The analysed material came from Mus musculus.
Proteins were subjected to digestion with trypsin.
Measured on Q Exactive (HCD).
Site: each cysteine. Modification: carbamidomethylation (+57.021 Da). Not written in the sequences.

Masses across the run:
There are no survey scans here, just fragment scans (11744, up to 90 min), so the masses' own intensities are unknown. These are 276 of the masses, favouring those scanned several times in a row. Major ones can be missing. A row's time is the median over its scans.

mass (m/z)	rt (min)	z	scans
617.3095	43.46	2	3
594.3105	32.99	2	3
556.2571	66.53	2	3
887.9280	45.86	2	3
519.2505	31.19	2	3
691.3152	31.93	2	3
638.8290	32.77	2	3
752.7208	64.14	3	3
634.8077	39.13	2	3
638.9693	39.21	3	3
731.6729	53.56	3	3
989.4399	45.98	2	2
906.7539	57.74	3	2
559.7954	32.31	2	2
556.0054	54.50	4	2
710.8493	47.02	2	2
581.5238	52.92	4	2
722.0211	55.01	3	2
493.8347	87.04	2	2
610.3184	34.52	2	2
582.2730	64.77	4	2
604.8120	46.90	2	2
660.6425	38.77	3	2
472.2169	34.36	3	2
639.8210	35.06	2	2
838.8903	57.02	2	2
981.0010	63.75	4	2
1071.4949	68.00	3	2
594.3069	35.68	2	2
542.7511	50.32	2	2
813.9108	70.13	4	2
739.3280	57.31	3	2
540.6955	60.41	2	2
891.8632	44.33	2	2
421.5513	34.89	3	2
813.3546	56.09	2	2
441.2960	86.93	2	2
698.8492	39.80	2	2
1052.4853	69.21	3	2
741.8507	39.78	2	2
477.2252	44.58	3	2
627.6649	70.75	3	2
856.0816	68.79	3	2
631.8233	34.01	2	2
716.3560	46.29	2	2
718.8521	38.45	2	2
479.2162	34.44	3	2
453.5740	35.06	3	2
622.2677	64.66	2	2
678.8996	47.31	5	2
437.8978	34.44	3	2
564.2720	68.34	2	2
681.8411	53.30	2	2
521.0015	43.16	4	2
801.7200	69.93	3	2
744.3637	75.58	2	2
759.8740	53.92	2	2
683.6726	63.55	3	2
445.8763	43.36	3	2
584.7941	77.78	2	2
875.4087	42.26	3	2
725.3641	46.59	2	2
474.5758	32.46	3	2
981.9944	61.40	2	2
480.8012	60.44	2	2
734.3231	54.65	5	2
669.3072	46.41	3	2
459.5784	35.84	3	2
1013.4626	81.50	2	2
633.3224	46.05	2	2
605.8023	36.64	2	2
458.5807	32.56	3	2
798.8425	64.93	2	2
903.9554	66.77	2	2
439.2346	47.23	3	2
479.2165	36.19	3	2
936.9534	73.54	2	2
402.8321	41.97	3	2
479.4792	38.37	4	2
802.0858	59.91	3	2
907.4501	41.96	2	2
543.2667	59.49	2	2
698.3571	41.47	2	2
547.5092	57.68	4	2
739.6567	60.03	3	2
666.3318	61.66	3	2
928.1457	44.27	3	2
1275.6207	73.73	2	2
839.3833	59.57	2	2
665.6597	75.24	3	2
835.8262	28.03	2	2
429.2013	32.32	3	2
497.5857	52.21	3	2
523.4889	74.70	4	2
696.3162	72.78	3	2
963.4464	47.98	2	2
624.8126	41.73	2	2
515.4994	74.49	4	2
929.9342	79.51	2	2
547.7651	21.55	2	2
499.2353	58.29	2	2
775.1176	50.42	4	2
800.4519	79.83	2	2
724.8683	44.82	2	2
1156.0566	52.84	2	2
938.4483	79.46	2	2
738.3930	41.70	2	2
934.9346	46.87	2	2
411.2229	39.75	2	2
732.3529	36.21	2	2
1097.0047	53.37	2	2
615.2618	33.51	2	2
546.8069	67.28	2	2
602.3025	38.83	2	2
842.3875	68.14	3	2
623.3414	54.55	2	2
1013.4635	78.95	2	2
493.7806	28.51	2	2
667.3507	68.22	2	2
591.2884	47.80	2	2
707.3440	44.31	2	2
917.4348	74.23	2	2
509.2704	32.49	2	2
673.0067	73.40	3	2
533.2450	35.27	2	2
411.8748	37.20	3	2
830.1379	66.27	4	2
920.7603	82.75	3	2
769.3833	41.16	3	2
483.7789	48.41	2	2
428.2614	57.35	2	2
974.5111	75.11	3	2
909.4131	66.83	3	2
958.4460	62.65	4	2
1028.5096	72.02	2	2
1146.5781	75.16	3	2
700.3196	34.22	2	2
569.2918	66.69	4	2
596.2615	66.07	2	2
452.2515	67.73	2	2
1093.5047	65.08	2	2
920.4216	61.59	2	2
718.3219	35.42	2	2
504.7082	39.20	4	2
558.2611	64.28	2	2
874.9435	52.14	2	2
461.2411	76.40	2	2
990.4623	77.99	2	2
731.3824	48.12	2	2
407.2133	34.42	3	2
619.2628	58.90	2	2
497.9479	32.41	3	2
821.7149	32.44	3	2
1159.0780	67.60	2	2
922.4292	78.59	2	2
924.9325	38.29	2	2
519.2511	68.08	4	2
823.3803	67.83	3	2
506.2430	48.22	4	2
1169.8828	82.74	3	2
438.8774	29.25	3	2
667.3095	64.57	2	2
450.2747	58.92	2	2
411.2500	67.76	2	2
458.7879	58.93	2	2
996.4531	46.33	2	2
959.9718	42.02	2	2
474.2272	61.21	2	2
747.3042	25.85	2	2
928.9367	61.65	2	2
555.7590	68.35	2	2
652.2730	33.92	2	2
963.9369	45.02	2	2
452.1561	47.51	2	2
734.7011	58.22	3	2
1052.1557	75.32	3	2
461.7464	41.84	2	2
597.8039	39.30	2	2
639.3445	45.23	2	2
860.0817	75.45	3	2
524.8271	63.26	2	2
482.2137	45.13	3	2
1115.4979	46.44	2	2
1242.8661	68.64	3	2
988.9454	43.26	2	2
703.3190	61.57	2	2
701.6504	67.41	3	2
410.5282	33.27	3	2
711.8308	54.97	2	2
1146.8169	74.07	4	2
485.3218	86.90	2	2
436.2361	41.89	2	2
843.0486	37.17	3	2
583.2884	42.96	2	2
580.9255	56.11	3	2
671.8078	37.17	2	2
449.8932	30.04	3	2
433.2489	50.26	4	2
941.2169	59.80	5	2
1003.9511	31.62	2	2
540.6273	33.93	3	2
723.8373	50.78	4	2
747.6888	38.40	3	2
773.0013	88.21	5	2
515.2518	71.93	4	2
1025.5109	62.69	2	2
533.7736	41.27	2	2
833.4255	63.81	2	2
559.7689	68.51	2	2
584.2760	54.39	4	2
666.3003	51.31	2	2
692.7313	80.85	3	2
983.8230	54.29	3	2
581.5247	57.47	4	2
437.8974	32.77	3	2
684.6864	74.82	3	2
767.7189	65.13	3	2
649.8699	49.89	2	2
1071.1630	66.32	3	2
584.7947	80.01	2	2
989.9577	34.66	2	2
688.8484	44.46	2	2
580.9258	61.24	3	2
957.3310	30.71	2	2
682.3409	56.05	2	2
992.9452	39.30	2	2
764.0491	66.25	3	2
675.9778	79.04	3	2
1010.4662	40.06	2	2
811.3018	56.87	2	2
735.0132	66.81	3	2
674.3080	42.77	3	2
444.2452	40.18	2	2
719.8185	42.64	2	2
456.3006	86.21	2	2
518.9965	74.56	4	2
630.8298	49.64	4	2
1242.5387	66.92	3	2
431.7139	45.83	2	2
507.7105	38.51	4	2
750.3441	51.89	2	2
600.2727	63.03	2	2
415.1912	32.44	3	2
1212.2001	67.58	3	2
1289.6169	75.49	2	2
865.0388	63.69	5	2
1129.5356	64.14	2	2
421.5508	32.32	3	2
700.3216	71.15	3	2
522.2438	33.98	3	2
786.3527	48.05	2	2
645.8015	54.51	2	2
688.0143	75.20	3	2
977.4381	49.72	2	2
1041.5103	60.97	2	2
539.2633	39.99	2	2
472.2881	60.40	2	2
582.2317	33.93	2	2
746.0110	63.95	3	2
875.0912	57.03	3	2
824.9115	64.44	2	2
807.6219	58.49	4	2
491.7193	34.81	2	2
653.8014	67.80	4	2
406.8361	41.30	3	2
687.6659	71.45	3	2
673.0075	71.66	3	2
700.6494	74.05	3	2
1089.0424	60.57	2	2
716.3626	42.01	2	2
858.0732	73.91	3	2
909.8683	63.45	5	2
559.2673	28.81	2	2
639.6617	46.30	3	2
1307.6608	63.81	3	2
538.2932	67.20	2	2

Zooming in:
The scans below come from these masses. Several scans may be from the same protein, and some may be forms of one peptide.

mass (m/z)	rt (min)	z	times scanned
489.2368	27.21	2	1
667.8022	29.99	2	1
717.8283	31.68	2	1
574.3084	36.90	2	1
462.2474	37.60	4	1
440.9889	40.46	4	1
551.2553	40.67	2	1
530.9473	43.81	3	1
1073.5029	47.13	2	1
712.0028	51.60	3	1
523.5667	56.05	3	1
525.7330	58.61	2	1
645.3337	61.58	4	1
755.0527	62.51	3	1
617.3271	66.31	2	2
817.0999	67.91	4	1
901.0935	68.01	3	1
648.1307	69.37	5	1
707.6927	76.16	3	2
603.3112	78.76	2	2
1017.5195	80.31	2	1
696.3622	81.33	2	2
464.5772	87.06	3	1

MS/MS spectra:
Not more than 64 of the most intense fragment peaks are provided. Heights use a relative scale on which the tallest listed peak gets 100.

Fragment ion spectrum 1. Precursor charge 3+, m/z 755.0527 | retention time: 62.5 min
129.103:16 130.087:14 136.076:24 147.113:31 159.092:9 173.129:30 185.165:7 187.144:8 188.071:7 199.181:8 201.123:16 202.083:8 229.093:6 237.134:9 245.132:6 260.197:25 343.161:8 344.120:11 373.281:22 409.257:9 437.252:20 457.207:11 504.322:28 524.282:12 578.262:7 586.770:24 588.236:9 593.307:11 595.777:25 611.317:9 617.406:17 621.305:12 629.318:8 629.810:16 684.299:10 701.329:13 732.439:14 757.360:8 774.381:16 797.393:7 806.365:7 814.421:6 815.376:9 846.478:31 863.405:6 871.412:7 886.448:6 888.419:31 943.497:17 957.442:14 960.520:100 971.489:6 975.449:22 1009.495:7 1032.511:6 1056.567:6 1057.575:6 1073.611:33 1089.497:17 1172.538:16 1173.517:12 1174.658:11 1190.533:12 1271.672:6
Candidate peptides:
#1 SIVHSSYNSNTLNNDIMLIK (likely)
Peak assignments:
mz,ion
129.103,y1-H2O+
130.087,y1-NH3+
136.076,immonium Y
147.113,y1+
173.129,a2+
187.144,y3++
201.123,b2+
202.083,int. NS
229.093,int. NN
237.134,int. VH
245.132,int. IM
260.197,y2+
343.161,int. NDI
344.120,int. NND
373.281,y3+
409.257,a4+
437.252,b4+
457.207,int. LNND
504.322,y4+
524.282,b5+
586.770,b11-H2O++
593.307,b6-H2O+
595.777,b11++
611.317,b6+
617.406,y5+
732.439,y6+
757.360,b14-H2O++
774.381,b7+
846.478,y7+
871.412,b16-H2O++
888.419,b8+
943.497,y8-NH3+
957.442,b9-H2O+
960.520,y8+
975.449,b9+
1056.567,y9-NH3+
1057.575,y9-NH3+ iso1
1073.611,y9+
1089.497,b10+
1172.538,b11-H2O+
1173.517,b11-NH3+
1174.658,y10+
1190.533,b11+
1271.672,y11-NH3+

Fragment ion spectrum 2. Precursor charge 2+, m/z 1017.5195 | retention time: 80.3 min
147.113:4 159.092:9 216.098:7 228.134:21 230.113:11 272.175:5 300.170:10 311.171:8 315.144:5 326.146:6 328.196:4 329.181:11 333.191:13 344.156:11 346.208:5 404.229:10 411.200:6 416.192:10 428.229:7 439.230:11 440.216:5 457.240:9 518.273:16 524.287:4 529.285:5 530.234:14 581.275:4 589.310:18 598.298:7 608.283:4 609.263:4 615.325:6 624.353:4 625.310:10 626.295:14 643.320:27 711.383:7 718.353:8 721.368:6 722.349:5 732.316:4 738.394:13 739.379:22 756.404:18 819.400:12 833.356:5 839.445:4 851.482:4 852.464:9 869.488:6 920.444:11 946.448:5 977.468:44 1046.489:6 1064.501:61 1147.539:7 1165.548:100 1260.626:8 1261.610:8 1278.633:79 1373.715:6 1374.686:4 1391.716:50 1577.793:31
Candidate peptides:
#1 INTQWLLTSGTTEANAWK (near certain)
Peak assignments:
mz,ion
147.113,y1+
159.092,immonium W
216.098,int. NT
228.134,b2+
230.113,int. TQ
272.175,int. WL-CO
300.170,int. WL
311.171,b3-H2O+
315.144,int. QW
326.146,int. NTQ-H2O
329.181,b3+
333.191,y2+
344.156,int. NTQ
404.229,y3+
416.192,int. TQW
428.229,int. QWL
439.230,b4-H2O+
440.216,b4-NH3+
457.240,b4+
518.273,y4+
530.234,int. NTQW
589.310,y5+
615.325,a5+
625.310,b5-H2O+
626.295,b5-NH3+
643.320,b5+
718.353,y6+
738.394,b6-H2O+
739.379,b6-NH3+
756.404,b6+
819.400,y7+
851.482,b7-H2O+
852.464,b7-NH3+
869.488,b7+
920.444,y8+
977.468,y9+
1046.489,y10-H2O+
1064.501,y10+
1147.539,y11-H2O+
1165.548,y11+
1260.626,y12-H2O+
1261.610,y12-NH3+
1278.633,y12+
1373.715,y13-H2O+
1374.686,y13-NH3+
1391.716,y13+
1577.793,y14+

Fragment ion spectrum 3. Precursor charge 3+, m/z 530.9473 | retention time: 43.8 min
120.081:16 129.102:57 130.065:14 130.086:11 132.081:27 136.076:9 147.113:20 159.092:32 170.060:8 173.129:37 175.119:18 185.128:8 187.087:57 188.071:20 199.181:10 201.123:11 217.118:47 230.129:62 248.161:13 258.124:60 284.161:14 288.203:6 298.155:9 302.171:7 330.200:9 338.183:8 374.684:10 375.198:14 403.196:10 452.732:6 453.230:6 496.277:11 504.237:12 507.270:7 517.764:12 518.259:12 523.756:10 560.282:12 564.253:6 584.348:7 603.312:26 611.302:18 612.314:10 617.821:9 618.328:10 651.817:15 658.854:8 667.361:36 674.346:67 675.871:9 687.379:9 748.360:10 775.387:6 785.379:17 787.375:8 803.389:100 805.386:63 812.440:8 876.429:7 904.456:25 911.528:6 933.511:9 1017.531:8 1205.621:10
Candidate peptides:
#1 AWKSTLVGHDTFTK (near certain)
Peak assignments:
mz,ion
120.081,immonium F
129.102,y1-H2O+
130.086,y1-NH3+
147.113,y1+
159.092,immonium W
230.129,a2+
248.161,y2+
258.124,b2+
284.161,int. STL-H2O
302.171,int. STL
374.684,y6++
403.196,y7++
452.732,y8++
453.230,y8++ iso1
496.277,y4+
507.270,y13+++
603.312,y11++
611.302,y5+
658.854,y12-NH3++
667.361,y12++
687.379,b6+
748.360,y6+
787.375,y7-H2O+
805.386,y7+
904.456,y8+
1017.531,y9+
1205.621,y11+

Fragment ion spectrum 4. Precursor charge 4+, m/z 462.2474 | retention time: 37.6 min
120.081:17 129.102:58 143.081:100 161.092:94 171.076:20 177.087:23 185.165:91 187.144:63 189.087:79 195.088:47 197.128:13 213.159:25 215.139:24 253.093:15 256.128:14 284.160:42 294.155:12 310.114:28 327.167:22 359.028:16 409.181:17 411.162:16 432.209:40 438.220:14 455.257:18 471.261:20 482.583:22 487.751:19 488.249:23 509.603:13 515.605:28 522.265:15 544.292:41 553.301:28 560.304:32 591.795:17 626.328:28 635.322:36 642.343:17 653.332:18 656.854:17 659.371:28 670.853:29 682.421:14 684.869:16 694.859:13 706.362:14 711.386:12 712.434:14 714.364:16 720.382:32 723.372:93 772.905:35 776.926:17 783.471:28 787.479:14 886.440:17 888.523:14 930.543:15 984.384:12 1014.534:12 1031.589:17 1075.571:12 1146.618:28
Candidate peptides:
#1 STLVGHDTFTKVKPSAAS (near certain)
Peak assignments:
mz,ion
120.081,immonium F
143.081,int. AA
161.092,a2+
171.076,b2-H2O+
177.087,y2+
185.165,int. LV-CO
187.144,int. TL-CO
189.087,b2+
195.088,int. GH
197.128,int. TL-H2O
213.159,int. LV
215.139,int. TL
253.093,int. HD
256.128,int. PSA
284.160,b3-H2O+
294.155,int. VGH
310.114,int. GHD
327.167,int. PSAA
409.181,int. VGHD
411.162,int. GHDT
432.209,y5+
482.583,y14+++
515.605,y15+++
553.301,y16+++
560.304,y6+
626.328,y12++
635.322,b12-NH3++
642.343,y7-NH3+
659.371,y7+
694.859,y13++
714.364,y14-H2O++
723.372,y14++
772.905,y15++

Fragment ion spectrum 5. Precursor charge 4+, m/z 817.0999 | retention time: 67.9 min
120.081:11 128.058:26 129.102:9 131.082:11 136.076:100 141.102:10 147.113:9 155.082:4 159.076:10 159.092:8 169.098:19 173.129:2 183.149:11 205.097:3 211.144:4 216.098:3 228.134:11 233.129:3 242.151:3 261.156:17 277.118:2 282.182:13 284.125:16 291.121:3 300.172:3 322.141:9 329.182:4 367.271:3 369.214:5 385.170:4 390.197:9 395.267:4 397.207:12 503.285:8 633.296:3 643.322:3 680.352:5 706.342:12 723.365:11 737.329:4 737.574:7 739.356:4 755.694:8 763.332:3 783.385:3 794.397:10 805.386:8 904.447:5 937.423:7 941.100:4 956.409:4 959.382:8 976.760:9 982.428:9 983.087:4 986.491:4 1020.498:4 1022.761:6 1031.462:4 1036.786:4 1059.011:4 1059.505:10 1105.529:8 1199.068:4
Candidate peptides: none found

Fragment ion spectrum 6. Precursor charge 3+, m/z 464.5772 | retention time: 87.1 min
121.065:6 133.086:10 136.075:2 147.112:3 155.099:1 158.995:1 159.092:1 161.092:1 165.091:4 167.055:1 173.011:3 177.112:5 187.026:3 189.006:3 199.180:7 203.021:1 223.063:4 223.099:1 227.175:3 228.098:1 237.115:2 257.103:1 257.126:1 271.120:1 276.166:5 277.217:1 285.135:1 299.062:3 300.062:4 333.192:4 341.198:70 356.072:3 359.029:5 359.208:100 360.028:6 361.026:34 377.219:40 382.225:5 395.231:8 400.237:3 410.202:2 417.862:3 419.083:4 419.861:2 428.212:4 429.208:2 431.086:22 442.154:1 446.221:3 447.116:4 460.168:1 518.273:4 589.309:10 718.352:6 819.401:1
Relative to scan 2, the neutral mass is about 642.31 Da lighter. Shared peaks include scan 2's y1+, y2+, y4+, y5+, y6+ and y7+. Shifted by that mass: that scan's b7+ to 227.175 (b2+ here).
Candidate peptides:
#1 LLTSGTTEANAWK (very likely)
Peak assignments:
mz,ion
147.112,y1+
159.092,immonium W
199.180,a2+
227.175,b2+
333.192,y2+
410.202,y7++
518.273,y4+
589.309,y5+
718.352,y6+
819.401,y7+

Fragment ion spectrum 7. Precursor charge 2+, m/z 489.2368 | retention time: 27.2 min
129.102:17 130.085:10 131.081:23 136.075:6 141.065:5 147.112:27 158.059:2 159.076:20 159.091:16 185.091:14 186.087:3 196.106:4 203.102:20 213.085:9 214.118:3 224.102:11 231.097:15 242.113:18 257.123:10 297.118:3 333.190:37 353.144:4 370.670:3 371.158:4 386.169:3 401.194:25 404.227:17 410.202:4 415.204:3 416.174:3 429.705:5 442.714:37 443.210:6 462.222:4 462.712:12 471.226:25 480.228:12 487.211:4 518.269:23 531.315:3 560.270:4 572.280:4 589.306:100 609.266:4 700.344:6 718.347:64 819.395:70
Relative to scan 6, the neutral mass is about 414.25 Da lighter. Shared peaks include that scan's y1+, y2+, y4+, y5+, y6+, y7+ and y7++.
Candidate peptides:
#1 GTTEANAWK (near certain)
Peak assignments:
mz,ion
129.102,y1-H2O+
130.085,y1-NH3+
131.081,a2+
141.065,b2-H2O+
147.112,y1+
159.076,b2+
159.091,immonium W
185.091,int. TT-H2O
186.087,int. AN
203.102,int. TT
213.085,int. TE-H2O
231.097,int. TE
242.113,b3-H2O+
257.123,int. ANA
333.190,y2+
371.158,b4-H2O+
401.194,y7-H2O++
404.227,y3+
410.202,y7++
416.174,int. TEAN
480.228,precursor-H2O++
518.269,y4+
572.280,y5-NH3+
589.306,y5+
700.344,y6-H2O+
718.347,y6+
819.395,y7+

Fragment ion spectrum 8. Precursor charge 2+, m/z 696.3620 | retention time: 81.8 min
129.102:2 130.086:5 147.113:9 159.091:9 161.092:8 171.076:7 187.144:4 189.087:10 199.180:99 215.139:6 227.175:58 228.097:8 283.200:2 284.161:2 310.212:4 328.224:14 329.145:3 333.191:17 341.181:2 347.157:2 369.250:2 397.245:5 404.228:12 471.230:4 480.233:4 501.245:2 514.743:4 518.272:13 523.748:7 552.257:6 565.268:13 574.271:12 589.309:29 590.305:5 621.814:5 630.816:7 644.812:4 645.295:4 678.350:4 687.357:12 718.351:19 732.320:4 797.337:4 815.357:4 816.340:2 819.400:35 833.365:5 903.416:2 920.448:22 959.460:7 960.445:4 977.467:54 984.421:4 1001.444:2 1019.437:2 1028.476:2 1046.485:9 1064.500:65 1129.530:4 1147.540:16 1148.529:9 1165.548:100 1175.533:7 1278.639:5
Same neutral mass as scan 6, in a different charge state, but 5 min earlier. Shared peaks include scan 6's b2+, y1+, y2+, y4+, y5+, y6+ and y7+.
Candidate peptides:
#1 LLTSGTTEANAWK (near certain)
Peak assignments:
mz,ion
129.102,y1-H2O+
130.086,y1-NH3+
147.113,y1+
159.091,immonium W
161.092,int. TS-CO
171.076,int. TS-H2O
187.144,int. LT-CO
189.087,int. TS
199.180,a2+
215.139,int. LT
227.175,b2+
310.212,b3-H2O+
328.224,b3+
333.191,y2+
347.157,int. TSGT
397.245,b4-H2O+
404.228,y3+
480.233,y9-H2O++
501.245,y4-NH3+
518.272,y4+
523.748,y10-H2O++
574.271,y11-H2O++
589.309,y5+
630.816,y12-H2O++
687.357,precursor-H2O++
718.351,y6+
819.400,y7+
903.416,y8-NH3+
920.448,y8+
959.460,y9-H2O+
960.445,y9-NH3+
977.467,y9+
1046.485,y10-H2O+
1064.500,y10+
1147.540,y11-H2O+
1148.529,y11-NH3+
1165.548,y11+
1278.639,y12+

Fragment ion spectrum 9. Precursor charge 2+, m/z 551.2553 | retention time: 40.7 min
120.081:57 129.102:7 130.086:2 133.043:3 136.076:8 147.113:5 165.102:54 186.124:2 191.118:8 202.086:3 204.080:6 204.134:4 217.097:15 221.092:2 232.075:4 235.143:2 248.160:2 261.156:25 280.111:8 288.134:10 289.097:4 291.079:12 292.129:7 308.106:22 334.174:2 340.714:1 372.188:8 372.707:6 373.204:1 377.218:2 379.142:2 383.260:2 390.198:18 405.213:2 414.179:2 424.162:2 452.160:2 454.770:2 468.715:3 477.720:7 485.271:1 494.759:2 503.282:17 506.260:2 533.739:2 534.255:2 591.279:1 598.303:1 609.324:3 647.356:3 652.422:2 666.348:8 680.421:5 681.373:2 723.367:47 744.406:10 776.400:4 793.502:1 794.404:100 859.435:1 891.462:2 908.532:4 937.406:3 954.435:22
Candidate peptides: no reliable match

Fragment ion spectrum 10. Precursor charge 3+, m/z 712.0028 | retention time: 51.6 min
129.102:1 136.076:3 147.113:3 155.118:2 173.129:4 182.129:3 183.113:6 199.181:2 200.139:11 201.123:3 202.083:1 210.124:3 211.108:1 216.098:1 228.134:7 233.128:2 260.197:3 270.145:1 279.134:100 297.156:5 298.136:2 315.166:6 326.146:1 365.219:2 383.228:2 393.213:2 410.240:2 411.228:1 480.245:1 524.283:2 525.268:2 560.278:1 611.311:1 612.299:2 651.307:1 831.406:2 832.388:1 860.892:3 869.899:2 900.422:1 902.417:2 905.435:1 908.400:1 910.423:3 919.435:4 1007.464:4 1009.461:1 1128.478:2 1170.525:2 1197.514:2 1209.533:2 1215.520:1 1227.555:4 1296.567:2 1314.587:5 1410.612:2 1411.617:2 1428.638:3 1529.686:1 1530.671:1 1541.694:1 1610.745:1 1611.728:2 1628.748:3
Candidate peptides: no peptide assigned

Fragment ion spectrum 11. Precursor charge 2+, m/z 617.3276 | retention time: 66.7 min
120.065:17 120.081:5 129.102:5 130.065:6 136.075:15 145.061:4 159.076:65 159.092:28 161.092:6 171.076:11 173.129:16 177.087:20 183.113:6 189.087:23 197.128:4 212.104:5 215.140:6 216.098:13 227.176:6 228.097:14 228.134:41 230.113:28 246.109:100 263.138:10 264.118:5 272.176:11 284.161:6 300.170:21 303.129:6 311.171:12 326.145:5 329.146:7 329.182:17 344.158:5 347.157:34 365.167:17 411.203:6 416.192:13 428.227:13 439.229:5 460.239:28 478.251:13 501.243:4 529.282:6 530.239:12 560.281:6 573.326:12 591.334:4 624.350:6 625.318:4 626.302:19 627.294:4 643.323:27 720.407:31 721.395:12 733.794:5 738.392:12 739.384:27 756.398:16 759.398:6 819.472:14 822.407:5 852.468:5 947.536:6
Candidate peptides: not identified

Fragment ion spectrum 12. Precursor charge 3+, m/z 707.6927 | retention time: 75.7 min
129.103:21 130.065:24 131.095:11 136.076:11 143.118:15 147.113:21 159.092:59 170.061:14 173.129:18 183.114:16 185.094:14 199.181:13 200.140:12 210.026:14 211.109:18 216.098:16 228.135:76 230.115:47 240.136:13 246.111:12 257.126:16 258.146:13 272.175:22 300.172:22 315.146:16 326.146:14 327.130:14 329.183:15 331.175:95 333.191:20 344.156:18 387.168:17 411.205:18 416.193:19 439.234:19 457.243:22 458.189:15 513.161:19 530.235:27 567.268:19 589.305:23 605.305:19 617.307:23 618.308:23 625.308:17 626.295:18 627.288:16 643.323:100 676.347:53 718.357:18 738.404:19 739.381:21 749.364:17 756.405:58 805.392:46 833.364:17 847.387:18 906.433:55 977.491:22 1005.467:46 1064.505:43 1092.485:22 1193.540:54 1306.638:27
Compared with scan 2, this peptide measures about 87.03 Da heavier. Recurring here: scan 2's b2+, b3+, b4+, b5+ and b6+. Shifted by that mass: that scan's y4+ to 605.305 (y5+ here), y5+ to 676.347 (y6+ here), y6+ to 805.392 (y7+ here), y7+ to 906.433 (y8+ here), y9+ to 1064.505 (y10+ here).
Candidate peptides:
#1 INTQWLLTSGTTEANAWKS (near certain)
Peak assignments:
mz,ion
159.092,immonium W
200.140,a2+
211.109,b2-NH3+
216.098,int. NT
228.135,b2+
230.115,int. TQ
246.111,int. TSG
257.126,int. ANA
272.175,int. WL-CO
300.172,int. WL
315.146,int. QW
326.146,int. NTQ-H2O
329.183,b3+
344.156,int. NTQ
416.193,int. TQW
439.234,b4-H2O+
457.243,b4+
530.235,int. NTQW
567.268,y11-H2O++
605.305,y5+
625.308,b5-H2O+
626.295,b5-NH3+
643.323,b5+
676.347,y6+
738.404,b6-H2O+
739.381,b6-NH3+
756.405,b6+
805.392,y7+
906.433,y8+
1064.505,y10+

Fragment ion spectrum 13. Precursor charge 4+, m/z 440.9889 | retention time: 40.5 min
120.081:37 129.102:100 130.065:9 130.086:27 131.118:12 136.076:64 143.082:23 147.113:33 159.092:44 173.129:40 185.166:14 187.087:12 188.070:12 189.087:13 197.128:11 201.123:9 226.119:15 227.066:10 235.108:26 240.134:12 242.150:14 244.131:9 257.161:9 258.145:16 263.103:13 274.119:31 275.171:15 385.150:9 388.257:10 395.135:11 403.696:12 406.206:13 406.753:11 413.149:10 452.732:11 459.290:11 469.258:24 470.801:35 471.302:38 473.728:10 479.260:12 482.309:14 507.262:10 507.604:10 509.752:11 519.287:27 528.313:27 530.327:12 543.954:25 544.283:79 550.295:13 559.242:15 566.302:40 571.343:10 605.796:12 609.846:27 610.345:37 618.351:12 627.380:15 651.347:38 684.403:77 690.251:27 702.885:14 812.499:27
Candidate peptides:
#1 IQDWYDKKGPAAIQK (near certain)
Peak assignments:
mz,ion
129.102,y1-H2O+
130.086,y1-NH3+
136.076,immonium Y
147.113,y1+
159.092,immonium W
226.119,int. GPA
240.134,int. PAA
242.150,b2+
257.161,y2-H2O+
258.145,y2-NH3+
275.171,y2+
388.257,y3+
406.753,y8++
459.290,y4+
470.801,y9++
471.302,y9++ iso1
528.313,y10++
530.327,y5+
609.846,y11++
610.345,y11++ iso1
627.380,y6+
684.403,y7+
702.885,y12++
812.499,y8+

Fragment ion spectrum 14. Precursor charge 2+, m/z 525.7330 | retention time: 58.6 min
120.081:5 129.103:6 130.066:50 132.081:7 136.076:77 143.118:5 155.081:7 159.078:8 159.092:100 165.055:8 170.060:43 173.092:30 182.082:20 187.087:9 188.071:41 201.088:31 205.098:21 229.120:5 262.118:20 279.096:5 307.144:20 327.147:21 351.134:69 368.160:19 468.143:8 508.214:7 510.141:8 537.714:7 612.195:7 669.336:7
Candidate peptides: unidentified

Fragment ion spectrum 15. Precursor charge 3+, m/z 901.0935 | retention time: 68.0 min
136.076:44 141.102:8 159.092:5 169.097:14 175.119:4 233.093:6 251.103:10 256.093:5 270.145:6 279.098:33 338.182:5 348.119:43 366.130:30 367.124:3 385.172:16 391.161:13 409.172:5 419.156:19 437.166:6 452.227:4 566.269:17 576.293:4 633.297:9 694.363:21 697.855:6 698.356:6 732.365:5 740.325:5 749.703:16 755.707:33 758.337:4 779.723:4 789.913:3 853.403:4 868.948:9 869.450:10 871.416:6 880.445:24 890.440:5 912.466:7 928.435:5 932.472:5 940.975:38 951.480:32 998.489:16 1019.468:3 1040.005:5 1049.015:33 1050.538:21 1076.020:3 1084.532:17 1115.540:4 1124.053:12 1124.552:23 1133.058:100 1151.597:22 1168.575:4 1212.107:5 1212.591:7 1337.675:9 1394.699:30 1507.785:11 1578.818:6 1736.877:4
Candidate peptides:
#1 YDSAPATDGSGTALGWTVAWKNNYR (near certain)
Peak assignments:
mz,ion
136.076,immonium Y
141.102,int. AP-CO
159.092,immonium W
169.097,int. AP
175.119,y1+
251.103,a2+
270.145,int. PAT
279.098,b2+
338.182,y2+
348.119,b3-H2O+
366.130,b3+
385.172,int. PATD
409.172,a4+
419.156,b4-H2O+
437.166,b4+
452.227,y3+
566.269,y4+
694.363,y5+
697.855,y11++
698.356,y11++ iso1
789.913,y13++
868.948,y15++
869.450,y15++ iso1
880.445,y6+
912.466,y16++
940.975,y17++
951.480,y7+
998.489,y18++
1040.005,y19-H2O++
1049.015,y19++
1076.020,y20-NH3++
1084.532,y20++
1124.053,y21-H2O++
1124.552,y21-NH3++
1133.058,y21++
1151.597,y9+
1168.575,y22++
1337.675,y10+
1394.699,y11+
1507.785,y12+
1578.818,y13+
1736.877,y15+

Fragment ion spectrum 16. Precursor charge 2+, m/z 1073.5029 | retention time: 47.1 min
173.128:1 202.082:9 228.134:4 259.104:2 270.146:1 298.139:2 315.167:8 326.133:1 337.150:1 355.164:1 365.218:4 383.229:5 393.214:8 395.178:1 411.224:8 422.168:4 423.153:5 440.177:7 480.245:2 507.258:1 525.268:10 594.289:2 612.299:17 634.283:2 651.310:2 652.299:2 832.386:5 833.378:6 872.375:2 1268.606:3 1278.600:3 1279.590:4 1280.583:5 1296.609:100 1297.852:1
Candidate peptides: none found

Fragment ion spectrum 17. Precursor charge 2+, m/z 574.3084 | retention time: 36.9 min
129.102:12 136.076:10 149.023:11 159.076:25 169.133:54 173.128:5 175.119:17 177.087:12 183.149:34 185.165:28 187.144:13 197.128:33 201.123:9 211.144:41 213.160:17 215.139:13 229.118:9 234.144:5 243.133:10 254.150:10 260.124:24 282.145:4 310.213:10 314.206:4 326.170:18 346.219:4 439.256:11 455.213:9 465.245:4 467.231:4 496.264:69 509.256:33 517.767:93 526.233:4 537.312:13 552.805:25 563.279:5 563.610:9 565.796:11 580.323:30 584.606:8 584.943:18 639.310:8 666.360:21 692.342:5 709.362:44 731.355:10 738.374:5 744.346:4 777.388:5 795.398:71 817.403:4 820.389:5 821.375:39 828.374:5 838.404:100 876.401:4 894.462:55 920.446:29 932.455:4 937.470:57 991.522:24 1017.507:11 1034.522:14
Candidate peptides:
#1 LPVEEAYK[+43.0058]R (very likely)
Peak assignments:
mz,ion
136.076,immonium Y
169.133,int. PV-CO
175.119,y1+
183.149,a2+
197.128,int. PV
201.123,int. VE-CO
211.144,b2+
229.118,int. VE
310.213,b3+
326.170,int. PVE
346.219,y2+
439.256,b4+
455.213,int. PVEE
509.256,y8-NH3++
517.767,y8++
565.796,precursor-NH3++
580.323,y4+
692.342,y5-NH3+
709.362,y5+
820.389,y6-H2O+
821.375,y6-NH3+
838.404,y6+
920.446,y7-NH3+
937.470,y7+
1017.507,y8-NH3+
1034.522,y8+

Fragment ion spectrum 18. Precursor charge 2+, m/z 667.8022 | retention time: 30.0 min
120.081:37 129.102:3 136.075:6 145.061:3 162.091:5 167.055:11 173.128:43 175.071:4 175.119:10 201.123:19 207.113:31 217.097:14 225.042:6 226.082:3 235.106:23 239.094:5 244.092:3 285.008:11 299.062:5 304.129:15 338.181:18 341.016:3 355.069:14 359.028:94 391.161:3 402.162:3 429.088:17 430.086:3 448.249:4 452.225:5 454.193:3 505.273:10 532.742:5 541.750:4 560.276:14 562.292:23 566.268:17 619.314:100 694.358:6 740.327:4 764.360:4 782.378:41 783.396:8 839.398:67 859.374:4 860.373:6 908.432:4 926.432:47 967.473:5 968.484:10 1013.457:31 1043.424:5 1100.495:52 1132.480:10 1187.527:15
Candidate peptides:
#1 FSSSSGYGGGSSRV (near certain)
Peak assignments:
mz,ion
120.081,immonium F
136.075,immonium Y
145.061,int. SG
175.071,int. SS
207.113,a2+
217.097,b2-H2O+
235.106,b2+
304.129,b3-H2O+
391.161,b4-H2O+
448.249,y4+
505.273,y5+
541.750,y12-H2O++
562.292,y6+
619.314,y7+
764.360,y8-H2O+
782.378,y8+
839.398,y9+
926.432,y10+
1013.457,y11+
1100.495,y12+
1187.527,y13+

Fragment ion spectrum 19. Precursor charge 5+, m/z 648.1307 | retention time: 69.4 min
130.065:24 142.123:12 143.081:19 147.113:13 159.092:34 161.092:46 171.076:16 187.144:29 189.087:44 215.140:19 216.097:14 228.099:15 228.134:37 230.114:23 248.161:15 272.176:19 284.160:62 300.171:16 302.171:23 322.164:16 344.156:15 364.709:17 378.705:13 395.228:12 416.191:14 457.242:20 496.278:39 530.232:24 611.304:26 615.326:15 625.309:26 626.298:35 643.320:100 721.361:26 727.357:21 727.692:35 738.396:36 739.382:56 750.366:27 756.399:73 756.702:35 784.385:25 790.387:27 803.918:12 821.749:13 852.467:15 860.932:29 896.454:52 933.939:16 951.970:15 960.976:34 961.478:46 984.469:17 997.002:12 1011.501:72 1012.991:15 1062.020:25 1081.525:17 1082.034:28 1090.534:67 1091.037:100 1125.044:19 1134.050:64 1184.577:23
Against scan 12, this peptide measures about 1115.56 Da heavier. Shared peaks include scan 12's b2+, b4+, b5+ and b6+.
Candidate peptides:
#1 INTQWLLTSGTTEANAW[+15.9949]KSTLVGHDTFTK (toss-up)
#2 INTQWLLTSGTTEANAWKSTLVGH[+15.9949]DTFTK (long shot)
Peak assignments, taking the likeliest candidate:
mz,ion
147.113,y1+
159.092,immonium W
161.092,int. TS-CO
171.076,int. TS-H2O
187.144,int. LT-CO
189.087,int. TS
215.140,int. LT
216.097,int. NT
228.134,b2+
230.114,int. TQ
248.161,y2+
272.176,int. WL-CO
284.160,int. LTS-H2O
300.171,int. WL
302.171,int. LTS
344.156,int. NTQ
395.228,y3+
416.191,int. TQW
457.242,b4+
496.278,y4+
530.232,int. NTQW
611.304,y5+
615.326,a5+
625.309,b5-H2O+
626.298,b5-NH3+
643.320,b5+
727.357,y20+++
727.692,y20+++ iso1
738.396,b6-H2O+
739.382,b6-NH3+
756.399,b6+
803.918,y14++
852.467,b7-NH3+
860.932,y15++
896.454,y16++
951.970,y17-H2O++
960.976,y17++
961.478,y17++ iso1
1011.501,y18++
1062.020,y19++
1081.525,y20-H2O++
1082.034,y20-H2O++ iso1
1090.534,y20++
1091.037,y20++ iso1
1125.044,y21-H2O++
1134.050,y21++
1184.577,y22++

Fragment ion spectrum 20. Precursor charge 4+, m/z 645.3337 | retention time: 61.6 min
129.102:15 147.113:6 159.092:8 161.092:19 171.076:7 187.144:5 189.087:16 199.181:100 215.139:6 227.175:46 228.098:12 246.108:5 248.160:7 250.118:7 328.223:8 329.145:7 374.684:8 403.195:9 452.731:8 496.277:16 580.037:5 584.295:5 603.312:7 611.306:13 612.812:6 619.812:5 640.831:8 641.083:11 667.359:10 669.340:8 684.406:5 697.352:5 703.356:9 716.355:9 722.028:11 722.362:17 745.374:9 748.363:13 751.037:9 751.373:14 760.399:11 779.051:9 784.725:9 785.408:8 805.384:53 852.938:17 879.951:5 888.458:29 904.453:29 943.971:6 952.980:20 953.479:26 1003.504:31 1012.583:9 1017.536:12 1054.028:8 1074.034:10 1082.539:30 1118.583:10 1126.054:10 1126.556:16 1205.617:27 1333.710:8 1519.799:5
Compared with scan 3, the neutral mass is about 987.49 Da heavier. Shared peaks include that scan's y7+, y7++, y8+, y8++, y9+, y11+, y11++ and y12++.
Candidate peptides:
#1 LLTSGTTEANAWKSTLVGHDTFTK (near certain)
Peak assignments:
mz,ion
129.102,y1-H2O+
147.113,y1+
159.092,immonium W
161.092,int. TS-CO
171.076,int. TS-H2O
187.144,int. LT-CO
189.087,int. TS
199.181,a2+
215.139,int. LT
227.175,b2+
228.098,int. TSG-H2O
246.108,int. TSG
248.160,y2+
328.223,b3+
374.684,y6++
403.195,y7++
452.731,y8++
496.277,y4+
603.312,y11++
611.306,y5+
640.831,precursor-H2O++++
641.083,precursor-NH3++++
667.359,y12++
669.340,y18+++
722.028,y20+++
722.362,b14-NH3++
748.363,y6+
751.037,y21+++
751.373,y21+++ iso1
760.399,y13++
784.725,y22+++
785.408,b8-H2O+
805.384,y7+
852.938,y15++
879.951,y16-NH3++
888.458,y16++
904.453,y8+
943.971,y17-H2O++
952.980,y17++
953.479,y17++ iso1
1003.504,y18++
1017.536,y9+
1054.028,y19++
1074.034,y20-NH3++
1082.539,y20++
1118.583,y10+
1126.054,y21++
1126.556,y21++ iso1
1205.617,y11+
1333.710,y12+
1519.799,y13+

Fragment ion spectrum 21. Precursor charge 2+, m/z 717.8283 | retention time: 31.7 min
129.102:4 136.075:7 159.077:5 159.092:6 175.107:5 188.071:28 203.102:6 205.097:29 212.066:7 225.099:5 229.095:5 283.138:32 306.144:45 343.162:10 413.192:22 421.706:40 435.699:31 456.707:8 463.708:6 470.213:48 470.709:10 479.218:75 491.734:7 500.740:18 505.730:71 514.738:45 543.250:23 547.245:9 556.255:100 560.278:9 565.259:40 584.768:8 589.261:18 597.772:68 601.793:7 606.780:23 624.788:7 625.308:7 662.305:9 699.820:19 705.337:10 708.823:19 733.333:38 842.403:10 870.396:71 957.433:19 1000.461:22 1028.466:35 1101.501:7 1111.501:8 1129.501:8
Candidate peptides:
#1 NNYRNAHSATTW (near certain)
Peak assignments:
mz,ion
136.075,immonium Y
159.077,int. SA
159.092,immonium W
175.107,int. TT-CO
203.102,int. TT
205.097,y1+
212.066,b2-NH3+
225.099,int. HS
229.095,b2+
306.144,y2+
435.699,b7++
470.213,b8-H2O++
470.709,b8-NH3++
479.218,b8++
505.730,b9-H2O++
514.738,b9++
547.245,y5-H2O+
556.255,b10-H2O++
565.259,y5+
606.780,b11-H2O++
662.305,b5+
708.823,precursor-H2O++
733.333,b6+
842.403,a7+
870.396,b7+
957.433,b8+
1028.466,b9+
1111.501,b10-H2O+
1129.501,b10+

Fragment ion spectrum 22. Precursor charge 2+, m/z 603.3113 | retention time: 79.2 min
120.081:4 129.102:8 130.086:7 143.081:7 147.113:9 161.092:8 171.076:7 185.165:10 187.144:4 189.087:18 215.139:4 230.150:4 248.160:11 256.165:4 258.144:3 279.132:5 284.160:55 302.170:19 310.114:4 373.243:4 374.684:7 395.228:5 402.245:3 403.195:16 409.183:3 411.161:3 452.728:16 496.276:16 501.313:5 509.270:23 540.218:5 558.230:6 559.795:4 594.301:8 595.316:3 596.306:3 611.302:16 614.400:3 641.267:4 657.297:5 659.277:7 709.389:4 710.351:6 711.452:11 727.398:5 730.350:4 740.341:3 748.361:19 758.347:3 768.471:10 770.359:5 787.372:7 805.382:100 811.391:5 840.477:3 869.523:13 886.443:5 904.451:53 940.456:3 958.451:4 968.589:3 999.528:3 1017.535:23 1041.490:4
Compared with scan 3, the neutral mass is about 385.21 Da lighter. The peaks in common include that scan's y5+, y6+, y6++, y7+, y7++, y8+, y8++ and y9+. Shifted by that mass: scan 3's b6+ to 302.170 (b3+ here).
Candidate peptides:
#1 STLVGHDTFTK (near certain)
Peak assignments:
mz,ion
120.081,immonium F
129.102,y1-H2O+
130.086,y1-NH3+
147.113,y1+
161.092,a2+
171.076,b2-H2O+
187.144,int. TL-CO
189.087,b2+
215.139,int. TL
230.150,y2-H2O+
248.160,y2+
284.160,b3-H2O+
302.170,b3+
310.114,int. GHD
374.684,y6++
395.228,y3+
403.195,y7++
409.183,int. VGHD
411.161,int. GHDT
452.728,y8++
496.276,y4+
509.270,y9++
559.795,y10++
594.301,precursor-H2O++
595.316,b6+
611.302,y5+
710.351,b7+
730.350,y6-H2O+
748.361,y6+
787.372,y7-H2O+
805.382,y7+
811.391,b8+
886.443,y8-H2O+
904.451,y8+
940.456,b9-H2O+
999.528,y9-H2O+
1017.535,y9+
1041.490,b10-H2O+

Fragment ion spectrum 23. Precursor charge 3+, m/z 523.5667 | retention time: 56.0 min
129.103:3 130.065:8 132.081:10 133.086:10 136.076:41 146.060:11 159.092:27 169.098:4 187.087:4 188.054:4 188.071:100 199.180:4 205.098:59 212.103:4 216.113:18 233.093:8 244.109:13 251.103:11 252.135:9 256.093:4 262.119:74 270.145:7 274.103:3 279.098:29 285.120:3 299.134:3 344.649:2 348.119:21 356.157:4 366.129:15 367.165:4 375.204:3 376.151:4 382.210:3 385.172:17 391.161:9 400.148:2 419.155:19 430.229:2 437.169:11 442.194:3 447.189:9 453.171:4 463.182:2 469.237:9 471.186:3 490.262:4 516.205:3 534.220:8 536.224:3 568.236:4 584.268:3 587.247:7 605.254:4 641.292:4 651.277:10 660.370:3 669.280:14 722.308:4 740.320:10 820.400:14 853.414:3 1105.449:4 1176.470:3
Relative to scan 15, the neutral mass is about 1132.58 Da lighter. The peaks in common include that scan's b2+, b3+ and b4+. Shifted by that mass: scan 15's y10+ to 205.098 (y1+ here), y11+ to 262.119 (y2+ here), y12+ to 375.204 (y3+ here).
Candidate peptides:
#1 YDSAPATDGSGTALGW (near certain)
Peak assignments:
mz,ion
136.076,immonium Y
159.092,immonium W
169.098,int. AP
187.087,y1-H2O+
205.098,y1+
244.109,y2-H2O+
251.103,a2+
252.135,int. PAT-H2O
256.093,int. DSA-H2O
262.119,y2+
270.145,int. PAT
274.103,int. DSA
279.098,b2+
348.119,b3-H2O+
366.129,b3+
375.204,y3+
385.172,int. PATD
419.155,b4-H2O+
437.169,b4+
442.194,int. PATDG
516.205,b5-H2O+
534.220,b5+
587.247,b6-H2O+
605.254,b6+
1105.449,b12-H2O+
1176.470,b13-H2O+

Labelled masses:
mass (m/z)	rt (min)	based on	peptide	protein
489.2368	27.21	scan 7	GTTEANAWK	Streptavidin (P22629) of Streptomyces avidinii, a contaminant
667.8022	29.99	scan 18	FSSSSGYGGGSSRV	KRT9 of Homo sapiens (or a close relative), a contaminant
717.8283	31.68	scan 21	NNYRNAHSATTW	Streptavidin (P22629) of Streptomyces avidinii, a contaminant
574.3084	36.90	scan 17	LPVEEAYK[+43.0058]R	Dsp
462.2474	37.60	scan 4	STLVGHDTFTKVKPSAAS	Streptavidin (P22629) of Streptomyces avidinii, a contaminant
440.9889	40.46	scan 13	IQDWYDKKGPAAIQK	KRT9 of Homo sapiens (or a close relative), a contaminant
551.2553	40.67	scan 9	not assigned	-
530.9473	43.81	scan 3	AWKSTLVGHDTFTK	Streptavidin (P22629) of Streptomyces avidinii, a contaminant
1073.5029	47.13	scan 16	not assigned	-
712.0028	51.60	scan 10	not assigned	-
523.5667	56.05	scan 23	YDSAPATDGSGTALGW	Streptavidin (P22629) of Streptomyces avidinii, a contaminant
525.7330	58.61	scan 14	not assigned	-
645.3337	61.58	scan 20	LLTSGTTEANAWKSTLVGHDTFTK	Streptavidin (P22629) of Streptomyces avidinii, a contaminant
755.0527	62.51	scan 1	SIVHSSYNSNTLNNDIMLIK (uncertain)	-
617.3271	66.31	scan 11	not assigned	-
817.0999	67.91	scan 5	not assigned	-
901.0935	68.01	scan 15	YDSAPATDGSGTALGWTVAWKNNYR	Streptavidin (P22629) of Streptomyces avidinii, a contaminant
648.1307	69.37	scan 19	INTQWLLTSGTTEANAW[+15.9949]KSTLVGHDTFTK (uncertain)	Streptavidin (P22629) of Streptomyces avidinii, a contaminant, if the peptide is right
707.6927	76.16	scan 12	INTQWLLTSGTTEANAWKS	Streptavidin (P22629) of Streptomyces avidinii, a contaminant
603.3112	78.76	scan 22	STLVGHDTFTK	Streptavidin (P22629) of Streptomyces avidinii, a contaminant
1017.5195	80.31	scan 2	INTQWLLTSGTTEANAWK	Streptavidin (P22629) of Streptomyces avidinii, a contaminant
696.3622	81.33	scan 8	LLTSGTTEANAWK	Streptavidin (P22629) of Streptomyces avidinii, a contaminant
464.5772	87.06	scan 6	LLTSGTTEANAWK	Streptavidin (P22629) of Streptomyces avidinii, a contaminant

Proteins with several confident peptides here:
- Scans 2, 3, 4, 6, 7, 8, 12, 15, 20, 21, 22 and 23: 11 peptides of Streptavidin (P22629, Streptomyces avidinii), a common contaminant. These scans cover residues 84-116 and 128-163 of its 183 residues. Scan 19 may belong here too.
- Scans 13 and 18: 2 peptides of Keratin, type I cytoskeletal 9 (KRT9, P35527, Homo sapiens), a common contaminant. These scans cover residues 47-60 and 185-199 of its 623 residues.